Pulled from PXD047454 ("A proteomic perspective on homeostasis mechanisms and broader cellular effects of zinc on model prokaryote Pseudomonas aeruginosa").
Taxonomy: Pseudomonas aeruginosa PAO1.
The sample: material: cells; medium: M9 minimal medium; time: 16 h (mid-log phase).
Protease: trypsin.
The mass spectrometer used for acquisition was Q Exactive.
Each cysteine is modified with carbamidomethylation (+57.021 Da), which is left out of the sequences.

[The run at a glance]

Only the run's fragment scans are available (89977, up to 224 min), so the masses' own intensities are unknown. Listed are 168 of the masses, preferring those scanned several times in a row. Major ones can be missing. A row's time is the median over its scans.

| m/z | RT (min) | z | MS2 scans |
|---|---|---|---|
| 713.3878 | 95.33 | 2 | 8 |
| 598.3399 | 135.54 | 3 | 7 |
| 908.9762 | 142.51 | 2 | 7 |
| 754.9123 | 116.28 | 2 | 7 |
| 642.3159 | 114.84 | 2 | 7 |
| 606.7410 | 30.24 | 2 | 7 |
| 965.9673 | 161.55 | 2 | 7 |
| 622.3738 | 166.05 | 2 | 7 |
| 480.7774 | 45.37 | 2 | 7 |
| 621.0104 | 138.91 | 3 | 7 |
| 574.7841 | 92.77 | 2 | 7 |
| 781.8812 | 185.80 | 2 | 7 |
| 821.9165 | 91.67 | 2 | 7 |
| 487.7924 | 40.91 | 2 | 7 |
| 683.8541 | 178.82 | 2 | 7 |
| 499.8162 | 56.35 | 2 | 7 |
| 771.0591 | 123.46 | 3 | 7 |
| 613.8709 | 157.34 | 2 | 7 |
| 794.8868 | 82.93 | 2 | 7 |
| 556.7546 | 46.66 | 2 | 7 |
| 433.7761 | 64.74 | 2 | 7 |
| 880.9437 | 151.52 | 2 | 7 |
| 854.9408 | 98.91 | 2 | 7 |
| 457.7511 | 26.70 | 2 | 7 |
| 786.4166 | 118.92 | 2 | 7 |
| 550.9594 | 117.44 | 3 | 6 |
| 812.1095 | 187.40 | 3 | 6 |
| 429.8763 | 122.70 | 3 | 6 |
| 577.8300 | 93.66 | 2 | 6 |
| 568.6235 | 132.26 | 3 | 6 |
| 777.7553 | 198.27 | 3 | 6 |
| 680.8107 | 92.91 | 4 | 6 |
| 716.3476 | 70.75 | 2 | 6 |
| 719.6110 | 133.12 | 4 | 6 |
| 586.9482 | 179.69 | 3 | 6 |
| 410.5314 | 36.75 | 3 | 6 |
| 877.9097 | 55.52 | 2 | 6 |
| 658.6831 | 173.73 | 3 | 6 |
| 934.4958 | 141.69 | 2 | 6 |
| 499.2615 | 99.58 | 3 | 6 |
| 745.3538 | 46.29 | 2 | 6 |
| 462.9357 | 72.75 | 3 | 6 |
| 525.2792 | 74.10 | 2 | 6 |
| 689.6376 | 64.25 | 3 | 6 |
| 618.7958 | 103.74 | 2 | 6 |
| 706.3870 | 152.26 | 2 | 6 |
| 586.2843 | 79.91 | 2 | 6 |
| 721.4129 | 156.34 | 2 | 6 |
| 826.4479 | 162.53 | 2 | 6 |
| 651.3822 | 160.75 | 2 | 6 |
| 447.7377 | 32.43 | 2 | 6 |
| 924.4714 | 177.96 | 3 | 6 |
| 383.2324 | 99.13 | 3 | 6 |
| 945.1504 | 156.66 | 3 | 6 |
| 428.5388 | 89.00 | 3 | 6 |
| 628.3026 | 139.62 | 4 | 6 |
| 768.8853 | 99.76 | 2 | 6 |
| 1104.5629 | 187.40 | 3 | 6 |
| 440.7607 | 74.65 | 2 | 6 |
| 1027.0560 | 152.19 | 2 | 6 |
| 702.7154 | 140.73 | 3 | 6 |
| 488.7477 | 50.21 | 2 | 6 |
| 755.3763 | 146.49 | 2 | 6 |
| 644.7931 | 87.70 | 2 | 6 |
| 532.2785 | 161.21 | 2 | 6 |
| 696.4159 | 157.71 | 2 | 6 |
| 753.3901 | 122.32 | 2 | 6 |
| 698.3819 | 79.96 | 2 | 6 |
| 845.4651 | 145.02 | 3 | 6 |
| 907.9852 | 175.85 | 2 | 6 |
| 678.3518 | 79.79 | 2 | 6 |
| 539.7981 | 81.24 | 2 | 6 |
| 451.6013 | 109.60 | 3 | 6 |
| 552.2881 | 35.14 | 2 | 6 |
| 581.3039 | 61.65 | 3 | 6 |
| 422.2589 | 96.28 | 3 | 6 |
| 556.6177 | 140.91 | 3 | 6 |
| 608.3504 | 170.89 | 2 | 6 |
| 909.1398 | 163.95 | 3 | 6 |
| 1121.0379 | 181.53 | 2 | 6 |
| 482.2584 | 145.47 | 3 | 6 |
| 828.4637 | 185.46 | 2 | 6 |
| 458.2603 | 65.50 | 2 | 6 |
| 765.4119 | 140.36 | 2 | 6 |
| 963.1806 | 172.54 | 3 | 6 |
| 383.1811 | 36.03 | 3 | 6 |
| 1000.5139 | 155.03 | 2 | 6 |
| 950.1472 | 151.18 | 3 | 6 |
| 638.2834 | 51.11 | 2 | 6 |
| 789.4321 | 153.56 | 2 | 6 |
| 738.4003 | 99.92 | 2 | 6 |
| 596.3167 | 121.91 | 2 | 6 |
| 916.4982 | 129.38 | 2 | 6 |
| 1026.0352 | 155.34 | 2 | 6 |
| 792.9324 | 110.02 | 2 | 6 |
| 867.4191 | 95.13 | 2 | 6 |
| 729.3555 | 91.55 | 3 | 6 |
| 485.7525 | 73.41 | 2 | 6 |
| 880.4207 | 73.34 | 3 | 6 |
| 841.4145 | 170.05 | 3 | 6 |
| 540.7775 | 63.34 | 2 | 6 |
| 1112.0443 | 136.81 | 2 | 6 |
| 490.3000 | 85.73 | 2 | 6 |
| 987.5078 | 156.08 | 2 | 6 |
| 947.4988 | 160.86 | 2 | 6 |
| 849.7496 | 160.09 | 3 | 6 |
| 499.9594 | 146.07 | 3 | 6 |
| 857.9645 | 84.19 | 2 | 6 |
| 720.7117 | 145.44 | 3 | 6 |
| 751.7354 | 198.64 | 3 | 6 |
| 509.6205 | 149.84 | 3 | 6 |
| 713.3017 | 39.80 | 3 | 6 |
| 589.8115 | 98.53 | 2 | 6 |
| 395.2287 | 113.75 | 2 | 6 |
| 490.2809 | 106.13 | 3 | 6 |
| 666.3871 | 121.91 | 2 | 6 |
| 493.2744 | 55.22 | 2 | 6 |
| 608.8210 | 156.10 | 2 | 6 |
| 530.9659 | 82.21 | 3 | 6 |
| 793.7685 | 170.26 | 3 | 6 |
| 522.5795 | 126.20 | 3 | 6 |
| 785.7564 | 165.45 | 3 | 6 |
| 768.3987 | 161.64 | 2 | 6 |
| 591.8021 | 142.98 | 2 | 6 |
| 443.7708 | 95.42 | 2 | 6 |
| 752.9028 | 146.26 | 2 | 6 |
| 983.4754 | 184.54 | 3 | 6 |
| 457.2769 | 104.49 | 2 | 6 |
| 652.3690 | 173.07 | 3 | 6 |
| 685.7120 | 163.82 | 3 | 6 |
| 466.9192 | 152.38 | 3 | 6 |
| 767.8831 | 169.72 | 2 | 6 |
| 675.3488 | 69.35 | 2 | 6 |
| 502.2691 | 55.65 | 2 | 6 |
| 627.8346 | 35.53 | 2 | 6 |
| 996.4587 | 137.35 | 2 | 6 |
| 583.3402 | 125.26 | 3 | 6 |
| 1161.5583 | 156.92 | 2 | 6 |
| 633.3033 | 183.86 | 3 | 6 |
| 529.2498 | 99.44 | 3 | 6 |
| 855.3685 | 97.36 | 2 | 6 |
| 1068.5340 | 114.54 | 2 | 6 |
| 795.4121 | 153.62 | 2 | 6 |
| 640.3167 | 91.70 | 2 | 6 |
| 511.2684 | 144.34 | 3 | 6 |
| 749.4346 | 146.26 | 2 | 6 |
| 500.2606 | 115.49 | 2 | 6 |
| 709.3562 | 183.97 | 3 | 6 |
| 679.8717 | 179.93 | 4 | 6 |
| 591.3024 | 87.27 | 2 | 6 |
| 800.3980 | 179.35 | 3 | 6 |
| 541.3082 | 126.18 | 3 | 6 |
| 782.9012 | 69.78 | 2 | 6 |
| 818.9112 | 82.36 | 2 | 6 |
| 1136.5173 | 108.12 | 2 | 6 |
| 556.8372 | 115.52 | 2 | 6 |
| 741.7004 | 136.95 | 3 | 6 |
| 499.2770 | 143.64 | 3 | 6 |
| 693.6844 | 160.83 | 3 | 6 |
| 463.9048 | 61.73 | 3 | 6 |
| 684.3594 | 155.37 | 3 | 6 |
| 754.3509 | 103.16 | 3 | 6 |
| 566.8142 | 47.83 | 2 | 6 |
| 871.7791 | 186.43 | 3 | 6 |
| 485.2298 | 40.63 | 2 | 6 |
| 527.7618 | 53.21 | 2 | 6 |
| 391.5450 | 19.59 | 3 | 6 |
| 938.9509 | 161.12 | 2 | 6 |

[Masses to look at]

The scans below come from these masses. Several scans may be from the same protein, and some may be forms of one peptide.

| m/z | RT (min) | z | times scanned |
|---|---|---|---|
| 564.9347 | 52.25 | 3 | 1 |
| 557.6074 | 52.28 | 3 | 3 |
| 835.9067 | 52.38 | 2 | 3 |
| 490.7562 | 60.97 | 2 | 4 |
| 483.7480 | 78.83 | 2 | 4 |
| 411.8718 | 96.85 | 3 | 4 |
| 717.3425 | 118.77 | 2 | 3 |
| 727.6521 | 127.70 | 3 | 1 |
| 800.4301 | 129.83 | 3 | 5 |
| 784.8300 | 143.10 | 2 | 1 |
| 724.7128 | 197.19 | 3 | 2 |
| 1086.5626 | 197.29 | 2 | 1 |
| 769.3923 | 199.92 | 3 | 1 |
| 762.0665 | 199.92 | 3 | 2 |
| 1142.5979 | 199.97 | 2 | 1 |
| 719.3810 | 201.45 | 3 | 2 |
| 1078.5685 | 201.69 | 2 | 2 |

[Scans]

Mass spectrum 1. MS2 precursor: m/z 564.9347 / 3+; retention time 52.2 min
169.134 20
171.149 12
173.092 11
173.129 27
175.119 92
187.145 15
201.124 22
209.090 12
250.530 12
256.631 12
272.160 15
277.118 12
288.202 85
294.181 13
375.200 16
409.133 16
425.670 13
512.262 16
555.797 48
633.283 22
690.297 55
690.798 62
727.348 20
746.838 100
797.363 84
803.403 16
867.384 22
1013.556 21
Candidates:
* VTINTNSVDTNHAER with a sodium ion in place of a proton (+21.982 Da); the site is not settled (probable)
From: UPF0312 protein PA0423 (PA0423, Q9I690)
Peaks accounted for:
- y1, 175.119
- y3, 375.200
- y4, 512.262
- y4^2, 256.631
- y6, 727.348
- y11^2, 633.283
- y12^2, 690.297
- y13^2, 746.838
- y14^2, 797.363
- b2, 201.124
- a2, 173.129
- y12^2 iso1, 690.798

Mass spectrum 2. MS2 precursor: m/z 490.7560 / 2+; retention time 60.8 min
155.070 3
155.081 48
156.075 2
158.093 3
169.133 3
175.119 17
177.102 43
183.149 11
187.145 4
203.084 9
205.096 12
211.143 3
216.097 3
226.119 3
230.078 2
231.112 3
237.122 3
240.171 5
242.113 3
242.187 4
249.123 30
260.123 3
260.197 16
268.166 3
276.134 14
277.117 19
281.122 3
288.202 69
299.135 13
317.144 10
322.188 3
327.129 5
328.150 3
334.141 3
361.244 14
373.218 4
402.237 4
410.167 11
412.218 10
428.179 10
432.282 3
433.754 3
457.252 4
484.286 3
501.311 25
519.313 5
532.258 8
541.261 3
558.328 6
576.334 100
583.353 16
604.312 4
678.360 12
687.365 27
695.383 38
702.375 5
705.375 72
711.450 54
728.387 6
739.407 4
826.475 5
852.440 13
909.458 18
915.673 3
Candidates:
* AGFEGSATLK (confident)
From: UPF0312 protein PA0423 (PA0423, Q9I690)
Peaks accounted for:
- y2, 260.197
- y3, 361.244
- y4, 432.282
- y5, 519.313
- y6, 576.334
- y7, 705.375
- y8, 852.440
- y9, 909.458
- b3, 276.134
- y2-H2O, 242.187
- y6-H2O, 558.328
- y7-H2O, 687.365
- internal GSA, 216.097
- internal SAT-H2O, 242.113
- internal SAT, 260.123
- internal GSAT, 317.144
- internal GFE, 334.141

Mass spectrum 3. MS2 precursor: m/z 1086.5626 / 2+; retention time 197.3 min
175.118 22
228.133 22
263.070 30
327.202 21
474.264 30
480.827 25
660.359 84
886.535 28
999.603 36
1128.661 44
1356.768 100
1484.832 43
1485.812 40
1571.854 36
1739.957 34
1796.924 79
Candidates:
* M[Oxidation]DLGPASQEVELLLSVEGIR (confident)
From: UPF0312 protein PA0423 (PA0423, Q9I690)
Peaks accounted for:
- y1, 175.118
- y4, 474.264
- y6, 660.359
- y8, 886.535
- y9, 999.603
- y10, 1128.661
- y12, 1356.768
- y13, 1484.832
- y14, 1571.854
- y16, 1739.957
- b2, 263.070

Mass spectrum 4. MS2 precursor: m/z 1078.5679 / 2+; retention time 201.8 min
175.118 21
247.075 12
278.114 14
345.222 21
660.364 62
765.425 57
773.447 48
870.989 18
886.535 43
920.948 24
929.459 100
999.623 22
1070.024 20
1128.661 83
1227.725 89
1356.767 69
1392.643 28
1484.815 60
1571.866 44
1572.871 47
Compared with scan 3, the neutral mass is about 15.99 Da lighter. Shared peaks include that scan's y1, y6, y8, y9, y10, y12, y13 and y14. Shifted by that mass: that scan's b2 to 247.075.
Candidates:
* MDLGPASQEVELLLSVEGIR (confident)
From: UPF0312 protein PA0423 (PA0423, Q9I690)
Peaks accounted for:
- y1, 175.118
- y3, 345.222
- y6, 660.364
- y7, 773.447
- y8, 886.535
- y9, 999.623
- y10, 1128.661
- y11, 1227.725
- y12, 1356.767
- y13, 1484.815
- y14, 1571.866
- b2, 247.075
- y14 iso1, 1572.871

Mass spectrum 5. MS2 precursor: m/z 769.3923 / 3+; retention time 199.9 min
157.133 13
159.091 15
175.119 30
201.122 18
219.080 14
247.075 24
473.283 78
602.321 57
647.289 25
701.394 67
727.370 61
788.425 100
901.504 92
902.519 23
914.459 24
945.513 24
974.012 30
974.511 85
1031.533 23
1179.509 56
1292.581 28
Candidates:
* MDLGPASQEVELLLSVEGIRQ with a sodium ion in place of a proton (+21.982 Da) (unlocalised) (probable)
From: UPF0312 protein PA0423 (PA0423, Q9I690)
Peaks accounted for:
- y4, 473.283
- y5, 602.321
- y6, 701.394
- y7, 788.425
- y8, 901.504
- y18^2, 974.012
- b2, 247.075
- b12, 1292.581
- a2, 219.080
- internal LS, 201.122

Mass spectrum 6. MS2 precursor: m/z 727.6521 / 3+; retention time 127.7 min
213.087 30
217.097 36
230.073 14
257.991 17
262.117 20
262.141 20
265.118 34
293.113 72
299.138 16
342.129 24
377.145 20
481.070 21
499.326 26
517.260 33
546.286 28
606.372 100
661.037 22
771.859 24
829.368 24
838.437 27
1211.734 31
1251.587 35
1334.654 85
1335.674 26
Candidates:
* FNDFDGSFTFDEKNPSADK (probable)
From: UPF0312 protein PA0423 (PA0423, Q9I690)
Peaks accounted for:
- y2, 262.141
- y5, 517.260
- y11, 1251.587
- y14^2, 771.859
- y15^2, 829.368
- b2, 262.117
- b3, 377.145

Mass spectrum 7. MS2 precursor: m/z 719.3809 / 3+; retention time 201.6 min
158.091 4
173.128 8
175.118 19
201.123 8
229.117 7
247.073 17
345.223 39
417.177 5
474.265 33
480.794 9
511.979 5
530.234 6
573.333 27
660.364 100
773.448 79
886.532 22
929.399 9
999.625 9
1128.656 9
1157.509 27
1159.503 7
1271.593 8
The same neutral mass as scan 4, in a different charge state and at about the same time. Recurring here: scan 4's b2, y1, y3, y6, y7, y8 and y10.
Candidates:
* MDLGPASQEVELLLSVEGIR (confident)
From: UPF0312 protein PA0423 (PA0423, Q9I690)
Peaks accounted for:
- y1, 175.118
- y3, 345.223
- y4, 474.265
- y5, 573.333
- y6, 660.364
- y7, 773.448
- y8, 886.532
- y10, 1128.656
- b2, 247.073
- b4, 417.177
- b9, 929.399
- b11, 1157.509
- y1-NH3, 158.091
- internal LS-CO, 173.128
- internal LS, 201.123
- internal DL, 229.117

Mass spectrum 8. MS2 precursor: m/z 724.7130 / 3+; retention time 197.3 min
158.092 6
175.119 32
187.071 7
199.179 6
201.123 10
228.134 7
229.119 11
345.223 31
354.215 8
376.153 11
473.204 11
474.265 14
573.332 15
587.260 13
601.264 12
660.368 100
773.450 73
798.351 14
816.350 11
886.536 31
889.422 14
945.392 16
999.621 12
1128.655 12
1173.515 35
The same neutral mass as scan 3, at another charge and at about the same time. Shared peaks include scan 3's y1, y4, y6, y8, y9 and y10.
Candidates:
* M[Oxidation]DLGPASQEVELLLSVEGIR (confident)
From: UPF0312 protein PA0423 (PA0423, Q9I690)
Peaks accounted for:
- y1, 175.119
- y3, 345.223
- y4, 474.265
- y5, 573.332
- y6, 660.368
- y7, 773.450
- y8, 886.536
- y9, 999.621
- y10, 1128.655
- b3, 376.153
- b6, 601.264
- b8, 816.350
- b9, 945.392
- b11, 1173.515
- y1-NH3, 158.092
- b8-H2O, 798.351
- internal EG, 187.071
- internal LS, 201.123
- internal DL, 229.119

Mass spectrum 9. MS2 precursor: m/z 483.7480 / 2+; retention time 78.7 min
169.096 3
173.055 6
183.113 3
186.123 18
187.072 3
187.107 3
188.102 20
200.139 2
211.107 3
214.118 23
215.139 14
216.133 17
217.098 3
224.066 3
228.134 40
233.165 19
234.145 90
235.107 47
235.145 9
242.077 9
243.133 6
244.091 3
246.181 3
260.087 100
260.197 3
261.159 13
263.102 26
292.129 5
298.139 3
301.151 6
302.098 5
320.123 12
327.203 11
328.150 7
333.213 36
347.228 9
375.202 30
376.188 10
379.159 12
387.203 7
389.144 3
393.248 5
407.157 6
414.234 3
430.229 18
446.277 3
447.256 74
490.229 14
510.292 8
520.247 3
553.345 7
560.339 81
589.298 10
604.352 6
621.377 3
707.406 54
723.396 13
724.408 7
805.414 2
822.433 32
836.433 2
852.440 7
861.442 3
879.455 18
Candidates:
* SGDFLNVSK (confident)
From: UPF0312 protein PA0423 (PA0423, Q9I690)
Peaks accounted for:
- y2, 234.145
- y3, 333.213
- y4, 447.256
- y5, 560.339
- y6, 707.406
- y7, 822.433
- y8, 879.455
- b3, 260.087
- b4, 407.157
- y2-H2O, 216.133
- y4-NH3, 430.229
- y7-NH3, 805.414
- y8-H2O, 861.442
- b3-H2O, 242.077
- b4-H2O, 389.144
- a4, 379.159
- internal VS-H2O, 169.096
- internal GD, 173.055
- internal NV-CO, 186.123
- internal VS, 187.107
- internal LN-CO, 200.139
- internal NV, 214.118
- internal LN, 228.134
- internal FL-CO, 233.165
- internal DF-CO, 235.107
- internal FL, 261.159
- internal DF, 263.102
- internal NVS, 301.151
- internal GDF, 320.123
- internal LNV, 327.203
- internal FLN, 375.202
- internal DFL, 376.188
- internal LNVS, 414.234
- internal DFLN, 490.229
- y2 iso1, 235.145

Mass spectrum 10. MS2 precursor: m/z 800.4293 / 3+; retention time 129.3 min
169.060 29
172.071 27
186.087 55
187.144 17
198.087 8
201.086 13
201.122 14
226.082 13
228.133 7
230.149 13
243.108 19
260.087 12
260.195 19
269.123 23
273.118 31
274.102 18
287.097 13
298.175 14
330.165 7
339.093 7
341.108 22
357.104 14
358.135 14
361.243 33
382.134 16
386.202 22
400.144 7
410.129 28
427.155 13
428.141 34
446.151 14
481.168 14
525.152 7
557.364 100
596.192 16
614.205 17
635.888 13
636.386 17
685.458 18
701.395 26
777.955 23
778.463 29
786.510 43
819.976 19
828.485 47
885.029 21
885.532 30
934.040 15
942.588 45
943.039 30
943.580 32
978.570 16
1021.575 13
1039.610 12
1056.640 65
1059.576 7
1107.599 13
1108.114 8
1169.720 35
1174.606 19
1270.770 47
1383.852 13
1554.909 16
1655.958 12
Candidates:
* ANGDSADITGNLTLNGVTKPVTIK (confident)
From: UPF0312 protein PA0423 (PA0423, Q9I690)
Peaks accounted for:
- y2, 260.195
- y3, 361.243
- y5, 557.364
- y6, 685.458
- y7, 786.510
- y9, 942.588
- y10, 1056.640
- y11, 1169.720
- y12, 1270.770
- y12^2, 635.888
- y13, 1383.852
- y15, 1554.909
- y15^2, 777.955
- y16, 1655.958
- y16^2, 828.485
- y17^2, 885.029
- y20^2, 1021.575
- y22^2, 1107.599
- b2, 186.087
- b3, 243.108
- b4, 358.135
- y10-NH3, 1039.610
- y16-NH3^2, 819.976
- b2-NH3, 169.060
- b3-NH3, 226.082
- b4-NH3, 341.108
- b5-H2O, 427.155
- b5-NH3, 428.141
- b7-NH3, 614.205
- internal NG, 172.071
- internal VT, 201.122
- internal NL, 228.133
- internal TK, 230.149
- internal GDS, 260.087
- internal TGN, 273.118
- internal DSA, 274.102
- internal NGD, 287.097
- internal PVT, 298.175
- internal DIT, 330.165
- internal ITGN, 386.202
- y12^2 iso1, 636.386
- y15^2 iso1, 778.463
- y17^2 iso1, 885.532

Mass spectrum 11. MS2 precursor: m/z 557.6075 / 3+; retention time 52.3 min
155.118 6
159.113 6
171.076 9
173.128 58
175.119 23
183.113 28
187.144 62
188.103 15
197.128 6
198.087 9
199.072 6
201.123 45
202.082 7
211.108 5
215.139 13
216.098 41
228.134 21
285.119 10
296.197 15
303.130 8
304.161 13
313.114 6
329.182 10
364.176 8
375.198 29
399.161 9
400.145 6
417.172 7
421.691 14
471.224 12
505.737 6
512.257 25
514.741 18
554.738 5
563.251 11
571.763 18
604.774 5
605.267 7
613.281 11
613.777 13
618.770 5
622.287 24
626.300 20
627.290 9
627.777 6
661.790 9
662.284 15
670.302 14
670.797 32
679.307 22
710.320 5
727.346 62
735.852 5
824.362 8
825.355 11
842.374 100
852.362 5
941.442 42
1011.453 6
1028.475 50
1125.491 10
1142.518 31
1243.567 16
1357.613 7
Relative to scan 1, this peptide measures about 21.98 Da lighter. The peaks in common include scan 1's b2, y1, y3, y4 and y6. Shifted by that mass, divided by the ion's charge: that scan's y11^2 to 622.287, y12^2 to 679.307, y13^2 to 735.852.
Candidates:
* VTINTNSVDTNHAER (confident)
From: UPF0312 protein PA0423 (PA0423, Q9I690)
Peaks accounted for:
- y1, 175.119
- y2, 304.161
- y3, 375.198
- y3^2, 188.103
- y4, 512.257
- y5, 626.300
- y6, 727.346
- y6^2, 364.176
- y7, 842.374
- y7^2, 421.691
- y8, 941.442
- y8^2, 471.224
- y9, 1028.475
- y9^2, 514.741
- y10, 1142.518
- y10^2, 571.763
- y11, 1243.567
- y11^2, 622.287
- y12, 1357.613
- y12^2, 679.307
- y13^2, 735.852
- b2, 201.123
- y6-NH3, 710.320
- y7-H2O, 824.362
- y7-NH3, 825.355
- y9-NH3, 1011.453
- y9-H2O^2, 505.737
- y10-NH3, 1125.491
- y10-NH3^2, 563.251
- y11-H2O^2, 613.281
- y11-NH3^2, 613.777
- y12-H2O^2, 670.302
- y12-NH3^2, 670.797
- b2-H2O, 183.113
- b3-H2O, 296.197
- a2, 173.128
- internal TI-CO, 187.144
- internal TI-H2O, 197.128
- internal NT-H2O, 198.087
- internal NS, 202.082
- internal TI, 215.139
- internal NT, 216.098
- internal IN, 228.134
- internal TNS-H2O, 285.119
- internal TNS, 303.130
- internal TIN, 329.182
- internal NTNS, 417.172

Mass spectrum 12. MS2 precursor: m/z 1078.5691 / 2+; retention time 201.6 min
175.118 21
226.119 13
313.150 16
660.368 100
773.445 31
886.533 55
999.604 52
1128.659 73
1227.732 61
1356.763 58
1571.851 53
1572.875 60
Same precursor as scan 4 and at about the same time. Recurring here: scan 4's y6, y7, y8, y9, y10, y11, y12 and y14.
Candidates:
* MDLGPASQEVELLLSVEGIR (probable)
From: UPF0312 protein PA0423 (PA0423, Q9I690)
Peaks accounted for:
- y1, 175.118
- y6, 660.368
- y7, 773.445
- y8, 886.533
- y9, 999.604
- y10, 1128.659
- y11, 1227.732
- y12, 1356.763
- y14, 1571.851
- internal GPA, 226.119
- internal GPAS, 313.150

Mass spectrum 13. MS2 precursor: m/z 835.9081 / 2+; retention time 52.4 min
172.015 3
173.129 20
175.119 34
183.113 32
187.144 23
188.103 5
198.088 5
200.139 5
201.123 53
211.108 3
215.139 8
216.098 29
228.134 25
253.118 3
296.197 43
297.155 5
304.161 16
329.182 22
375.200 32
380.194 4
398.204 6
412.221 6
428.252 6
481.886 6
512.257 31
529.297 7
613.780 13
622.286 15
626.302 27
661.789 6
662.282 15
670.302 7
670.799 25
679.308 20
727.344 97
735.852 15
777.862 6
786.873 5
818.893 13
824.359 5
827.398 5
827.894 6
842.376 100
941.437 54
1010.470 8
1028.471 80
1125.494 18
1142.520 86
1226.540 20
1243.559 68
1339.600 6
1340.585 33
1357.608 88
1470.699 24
Same neutral mass as scan 11, at another charge and at about the same time. Shared peaks include that scan's y8, y9, y10, y11, y11^2, y12, y12^2 and y13^2.
Candidates:
* VTINTNSVDTNHAER (confident)
From: UPF0312 protein PA0423 (PA0423, Q9I690)
Peaks accounted for:
- y1, 175.119
- y2, 304.161
- y3, 375.200
- y4, 512.257
- y5, 626.302
- y6, 727.344
- y7, 842.376
- y8, 941.437
- y9, 1028.471
- y10, 1142.520
- y11, 1243.559
- y11^2, 622.286
- y12, 1357.608
- y12^2, 679.308
- y13, 1470.699
- y13^2, 735.852
- b2, 201.123
- b4, 428.252
- b5, 529.297
- y7-H2O, 824.359
- y9-H2O, 1010.470
- y10-NH3, 1125.494
- y11-NH3, 1226.540
- y11-NH3^2, 613.780
- y12-H2O, 1339.600
- y12-NH3, 1340.585
- y12-H2O^2, 670.302
- y12-NH3^2, 670.799
- y14-NH3^2, 777.862
- b2-H2O, 183.113
- b3-H2O, 296.197
- a2, 173.129
- precursor-NH3^2, 827.398
- internal TI-CO, 187.144
- internal NT-CO, 188.103
- internal NT-H2O, 198.088
- internal IN-CO, 200.139
- internal TI, 215.139
- internal NT, 216.098
- internal IN, 228.134
- internal TIN, 329.182
- precursor-NH3^2 iso1, 827.894

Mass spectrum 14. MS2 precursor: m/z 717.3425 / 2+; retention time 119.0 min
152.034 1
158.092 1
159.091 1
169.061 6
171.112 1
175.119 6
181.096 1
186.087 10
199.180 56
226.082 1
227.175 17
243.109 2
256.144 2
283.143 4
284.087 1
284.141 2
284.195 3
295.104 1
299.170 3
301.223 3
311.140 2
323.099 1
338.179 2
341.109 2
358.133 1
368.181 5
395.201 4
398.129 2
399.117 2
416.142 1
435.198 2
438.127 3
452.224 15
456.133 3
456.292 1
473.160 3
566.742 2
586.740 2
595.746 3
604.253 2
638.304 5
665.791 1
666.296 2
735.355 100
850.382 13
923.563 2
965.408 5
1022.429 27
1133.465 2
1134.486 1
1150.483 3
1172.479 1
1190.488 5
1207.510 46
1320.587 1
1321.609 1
Candidates:
* LIGQGDDPWGGYR (confident)
From: UPF0312 protein PA0423 (PA0423, Q9I690)
Peaks accounted for:
- y1, 175.119
- y2, 338.179
- y3, 395.201
- y4, 452.224
- y5, 638.304
- y6, 735.355
- y6^2, 368.181
- y7, 850.382
- y8, 965.408
- y9, 1022.429
- y10, 1150.483
- y11, 1207.510
- y11^2, 604.253
- y12, 1320.587
- b2, 227.175
- b3, 284.195
- y1-NH3, 158.092
- y4-NH3, 435.198
- y10-NH3, 1133.465
- y10-H2O^2, 566.742
- y11-NH3, 1190.488
- y11-NH3^2, 595.746
- a2, 199.180
- internal IG, 171.112
- internal GQ, 186.087
- internal GQG, 243.109
- internal PW-CO, 256.144
- internal PW, 284.141
- internal IGQ, 299.170
- internal GQGD, 358.133
- internal QGDD, 416.142
- imm W, 159.091

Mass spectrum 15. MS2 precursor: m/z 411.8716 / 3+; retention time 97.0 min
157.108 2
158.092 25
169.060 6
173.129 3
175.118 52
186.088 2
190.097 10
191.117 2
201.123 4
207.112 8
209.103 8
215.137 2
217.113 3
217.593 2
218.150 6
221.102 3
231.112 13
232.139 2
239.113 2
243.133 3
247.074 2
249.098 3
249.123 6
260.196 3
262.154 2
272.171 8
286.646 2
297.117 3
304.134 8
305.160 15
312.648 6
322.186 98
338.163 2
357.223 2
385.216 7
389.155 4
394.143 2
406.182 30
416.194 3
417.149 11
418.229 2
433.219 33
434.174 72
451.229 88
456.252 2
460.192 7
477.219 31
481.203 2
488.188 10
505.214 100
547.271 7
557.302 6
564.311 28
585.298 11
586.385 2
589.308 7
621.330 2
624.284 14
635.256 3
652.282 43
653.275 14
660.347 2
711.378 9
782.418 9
Candidates:
* EGQHAFIEFR (confident)
From: UPF0312 protein PA0423 (PA0423, Q9I690)
Peaks accounted for:
- y1, 175.118
- y2, 322.186
- y3, 451.229
- y4, 564.311
- y5, 711.378
- y6, 782.418
- y1-H2O, 157.108
- y1-NH3, 158.092
- y2-NH3, 305.160
- y3-H2O, 433.219
- y3-H2O^2, 217.113
- b2-H2O, 169.060
- b3-H2O, 297.117
- b4-H2O, 434.174
- b4-H2O^2, 217.593
- b5-H2O, 505.214
- b6-H2O, 652.282
- internal GQ, 186.088
- internal HA, 209.103
- internal IE-CO, 215.137
- internal IE, 243.133

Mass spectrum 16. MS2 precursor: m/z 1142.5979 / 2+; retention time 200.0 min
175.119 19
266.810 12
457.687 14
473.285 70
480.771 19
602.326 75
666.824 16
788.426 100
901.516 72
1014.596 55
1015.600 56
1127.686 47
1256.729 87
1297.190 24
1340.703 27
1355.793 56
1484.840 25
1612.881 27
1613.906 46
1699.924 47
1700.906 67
Compared with scan 5, the neutral mass is about 21.97 Da lighter. Recurring here: that scan's y4, y5, y7 and y8.
Candidates:
* MDLGPASQEVELLLSVEGIRQ (confident)
From: UPF0312 protein PA0423 (PA0423, Q9I690)
Peaks accounted for:
- y4, 473.285
- y5, 602.326
- y7, 788.426
- y8, 901.516
- y9, 1014.596
- y10, 1127.686
- y11, 1256.729
- y12, 1355.793
- y13, 1484.840
- y14, 1612.881
- y15, 1699.924
- y9 iso1, 1015.600

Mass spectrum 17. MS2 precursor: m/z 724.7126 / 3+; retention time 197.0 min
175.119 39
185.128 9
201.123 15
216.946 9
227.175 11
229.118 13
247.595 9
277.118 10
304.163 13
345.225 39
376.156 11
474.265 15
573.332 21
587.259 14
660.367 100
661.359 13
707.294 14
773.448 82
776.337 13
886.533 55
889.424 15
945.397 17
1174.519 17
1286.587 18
The same precursor as scan 8 and at about the same time. The peaks in common include that scan's b9, y1, y3, y4, y5, y6, y7 and y8.
Candidates:
* M[Oxidation]DLGPASQEVELLLSVEGIR (probable)
From: UPF0312 protein PA0423 (PA0423, Q9I690)
Peaks accounted for:
- y1, 175.119
- y3, 345.225
- y4, 474.265
- y5, 573.332
- y6, 660.367
- y7, 773.448
- y8, 886.533
- b3, 376.156
- b9, 945.397
- b12, 1286.587
- internal LS, 201.123
- internal LL, 227.175
- internal DL, 229.118

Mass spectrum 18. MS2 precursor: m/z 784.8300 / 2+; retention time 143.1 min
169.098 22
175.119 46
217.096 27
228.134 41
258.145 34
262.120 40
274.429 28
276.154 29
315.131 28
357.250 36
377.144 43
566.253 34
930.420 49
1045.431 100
Candidates:
* FNDFDGSFTFDEK (probable)
From: UPF0312 protein PA0423 (PA0423, Q9I690)
Peaks accounted for:
- y2, 276.154
- y8, 930.420
- y9, 1045.431
- b2, 262.120
- b3, 377.144
- y2-H2O, 258.145

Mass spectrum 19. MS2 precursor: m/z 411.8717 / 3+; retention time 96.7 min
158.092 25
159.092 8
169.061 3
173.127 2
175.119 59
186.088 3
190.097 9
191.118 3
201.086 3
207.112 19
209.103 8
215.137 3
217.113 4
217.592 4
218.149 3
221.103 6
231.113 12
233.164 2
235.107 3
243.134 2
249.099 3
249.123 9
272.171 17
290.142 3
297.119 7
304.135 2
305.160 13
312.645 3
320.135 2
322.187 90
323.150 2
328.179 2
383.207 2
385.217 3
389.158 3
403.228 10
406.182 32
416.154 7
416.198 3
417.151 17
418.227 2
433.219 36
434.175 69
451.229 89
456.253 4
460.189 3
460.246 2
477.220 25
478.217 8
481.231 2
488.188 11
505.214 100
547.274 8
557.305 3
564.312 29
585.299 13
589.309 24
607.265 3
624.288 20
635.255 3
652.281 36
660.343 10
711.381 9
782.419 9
Same precursor as scan 15 and at about the same time. The peaks in common include that scan's y1, y2, y3, y4, y5 and y6.
Candidates:
* EGQHAFIEFR (confident)
From: UPF0312 protein PA0423 (PA0423, Q9I690)
Peaks accounted for:
- y1, 175.119
- y2, 322.187
- y3, 451.229
- y4, 564.312
- y5, 711.381
- y6, 782.419
- y7^2, 460.246
- y1-NH3, 158.092
- y2-NH3, 305.160
- y3-H2O, 433.219
- y3-H2O^2, 217.113
- b2-H2O, 169.061
- b3-H2O, 297.119
- b4-H2O, 434.175
- b4-H2O^2, 217.592
- b5-H2O, 505.214
- b6-H2O, 652.281
- internal GQ, 186.088
- internal HA, 209.103
- internal IE-CO, 215.137
- internal IE, 243.134

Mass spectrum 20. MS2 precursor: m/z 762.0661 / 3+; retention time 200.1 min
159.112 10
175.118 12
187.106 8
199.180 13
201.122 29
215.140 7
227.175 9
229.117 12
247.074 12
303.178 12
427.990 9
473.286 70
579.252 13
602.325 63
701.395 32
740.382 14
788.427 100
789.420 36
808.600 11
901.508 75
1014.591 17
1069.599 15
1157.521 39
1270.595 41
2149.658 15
Same neutral mass as scan 16, in a different charge state and at about the same time. The peaks in common include scan 16's y4, y5, y7, y8 and y9.
Candidates:
* MDLGPASQEVELLLSVEGIRQ (probable)
From: UPF0312 protein PA0423 (PA0423, Q9I690)
Peaks accounted for:
- y2, 303.178
- y4, 473.286
- y5, 602.325
- y6, 701.395
- y7, 788.427
- y8, 901.508
- y9, 1014.591
- b2, 247.074
- b11, 1157.521
- b12, 1270.595
- internal SV-CO, 159.112
- internal SV, 187.106
- internal LL-CO, 199.180
- internal LS, 201.122
- internal LL, 227.175
- internal DL, 229.117

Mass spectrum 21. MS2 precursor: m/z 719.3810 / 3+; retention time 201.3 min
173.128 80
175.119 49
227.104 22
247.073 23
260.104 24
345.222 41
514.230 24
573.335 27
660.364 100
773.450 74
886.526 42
Same neutral mass as scan 4, in a different charge state. The peaks in common include scan 4's b2, y1, y3, y6, y7 and y8.
Candidates:
* MDLGPASQEVELLLSVEGIR (probable)
From: UPF0312 protein PA0423 (PA0423, Q9I690)
Peaks accounted for:
- y1, 175.119
- y3, 345.222
- y5, 573.335
- y6, 660.364
- y7, 773.450
- y8, 886.526
- b2, 247.073
- b5, 514.230

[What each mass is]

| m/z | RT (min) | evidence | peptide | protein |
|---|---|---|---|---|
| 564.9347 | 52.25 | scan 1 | VTINTNSVDTNHAER, carrying a sodium ion in place of a proton (+21.982 Da) at an undetermined site | PA0423 |
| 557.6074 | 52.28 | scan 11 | VTINTNSVDTNHAER | PA0423 |
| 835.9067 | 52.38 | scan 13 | VTINTNSVDTNHAER | PA0423 |
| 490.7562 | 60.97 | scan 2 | AGFEGSATLK | PA0423 |
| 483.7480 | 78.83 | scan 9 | SGDFLNVSK | PA0423 |
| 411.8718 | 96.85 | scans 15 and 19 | EGQHAFIEFR | PA0423 |
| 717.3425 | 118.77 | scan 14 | LIGQGDDPWGGYR | PA0423 |
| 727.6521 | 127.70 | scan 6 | FNDFDGSFTFDEKNPSADK | PA0423 |
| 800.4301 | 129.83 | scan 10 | ANGDSADITGNLTLNGVTKPVTIK | PA0423 |
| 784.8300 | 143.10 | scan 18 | FNDFDGSFTFDEK | PA0423 |
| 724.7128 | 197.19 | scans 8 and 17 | M[Oxidation]DLGPASQEVELLLSVEGIR | PA0423 |
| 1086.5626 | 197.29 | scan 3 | M[Oxidation]DLGPASQEVELLLSVEGIR | PA0423 |
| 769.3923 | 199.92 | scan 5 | MDLGPASQEVELLLSVEGIRQ and a sodium ion in place of a proton (+21.982 Da), position not fixed by the fragments | PA0423 |
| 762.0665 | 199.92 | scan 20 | MDLGPASQEVELLLSVEGIRQ | PA0423 |
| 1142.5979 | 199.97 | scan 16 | MDLGPASQEVELLLSVEGIRQ | PA0423 |
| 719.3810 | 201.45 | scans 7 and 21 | MDLGPASQEVELLLSVEGIR | PA0423 |
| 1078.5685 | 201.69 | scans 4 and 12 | MDLGPASQEVELLLSVEGIR | PA0423 |

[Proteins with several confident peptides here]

- Scans 1, 2, 3, 4, 5, 6, 7, 8, 9, 10, 11, 12, 13, 14, 15, 16, 17, 18, 19, 20 and 21: 10 peptides of UPF0312 protein PA0423 (PA0423, Q9I690). These scans cover residues 31-40, 53-71, 74-88, 94-102, 115-138, 141-163 and 171-191 of its 191 residues.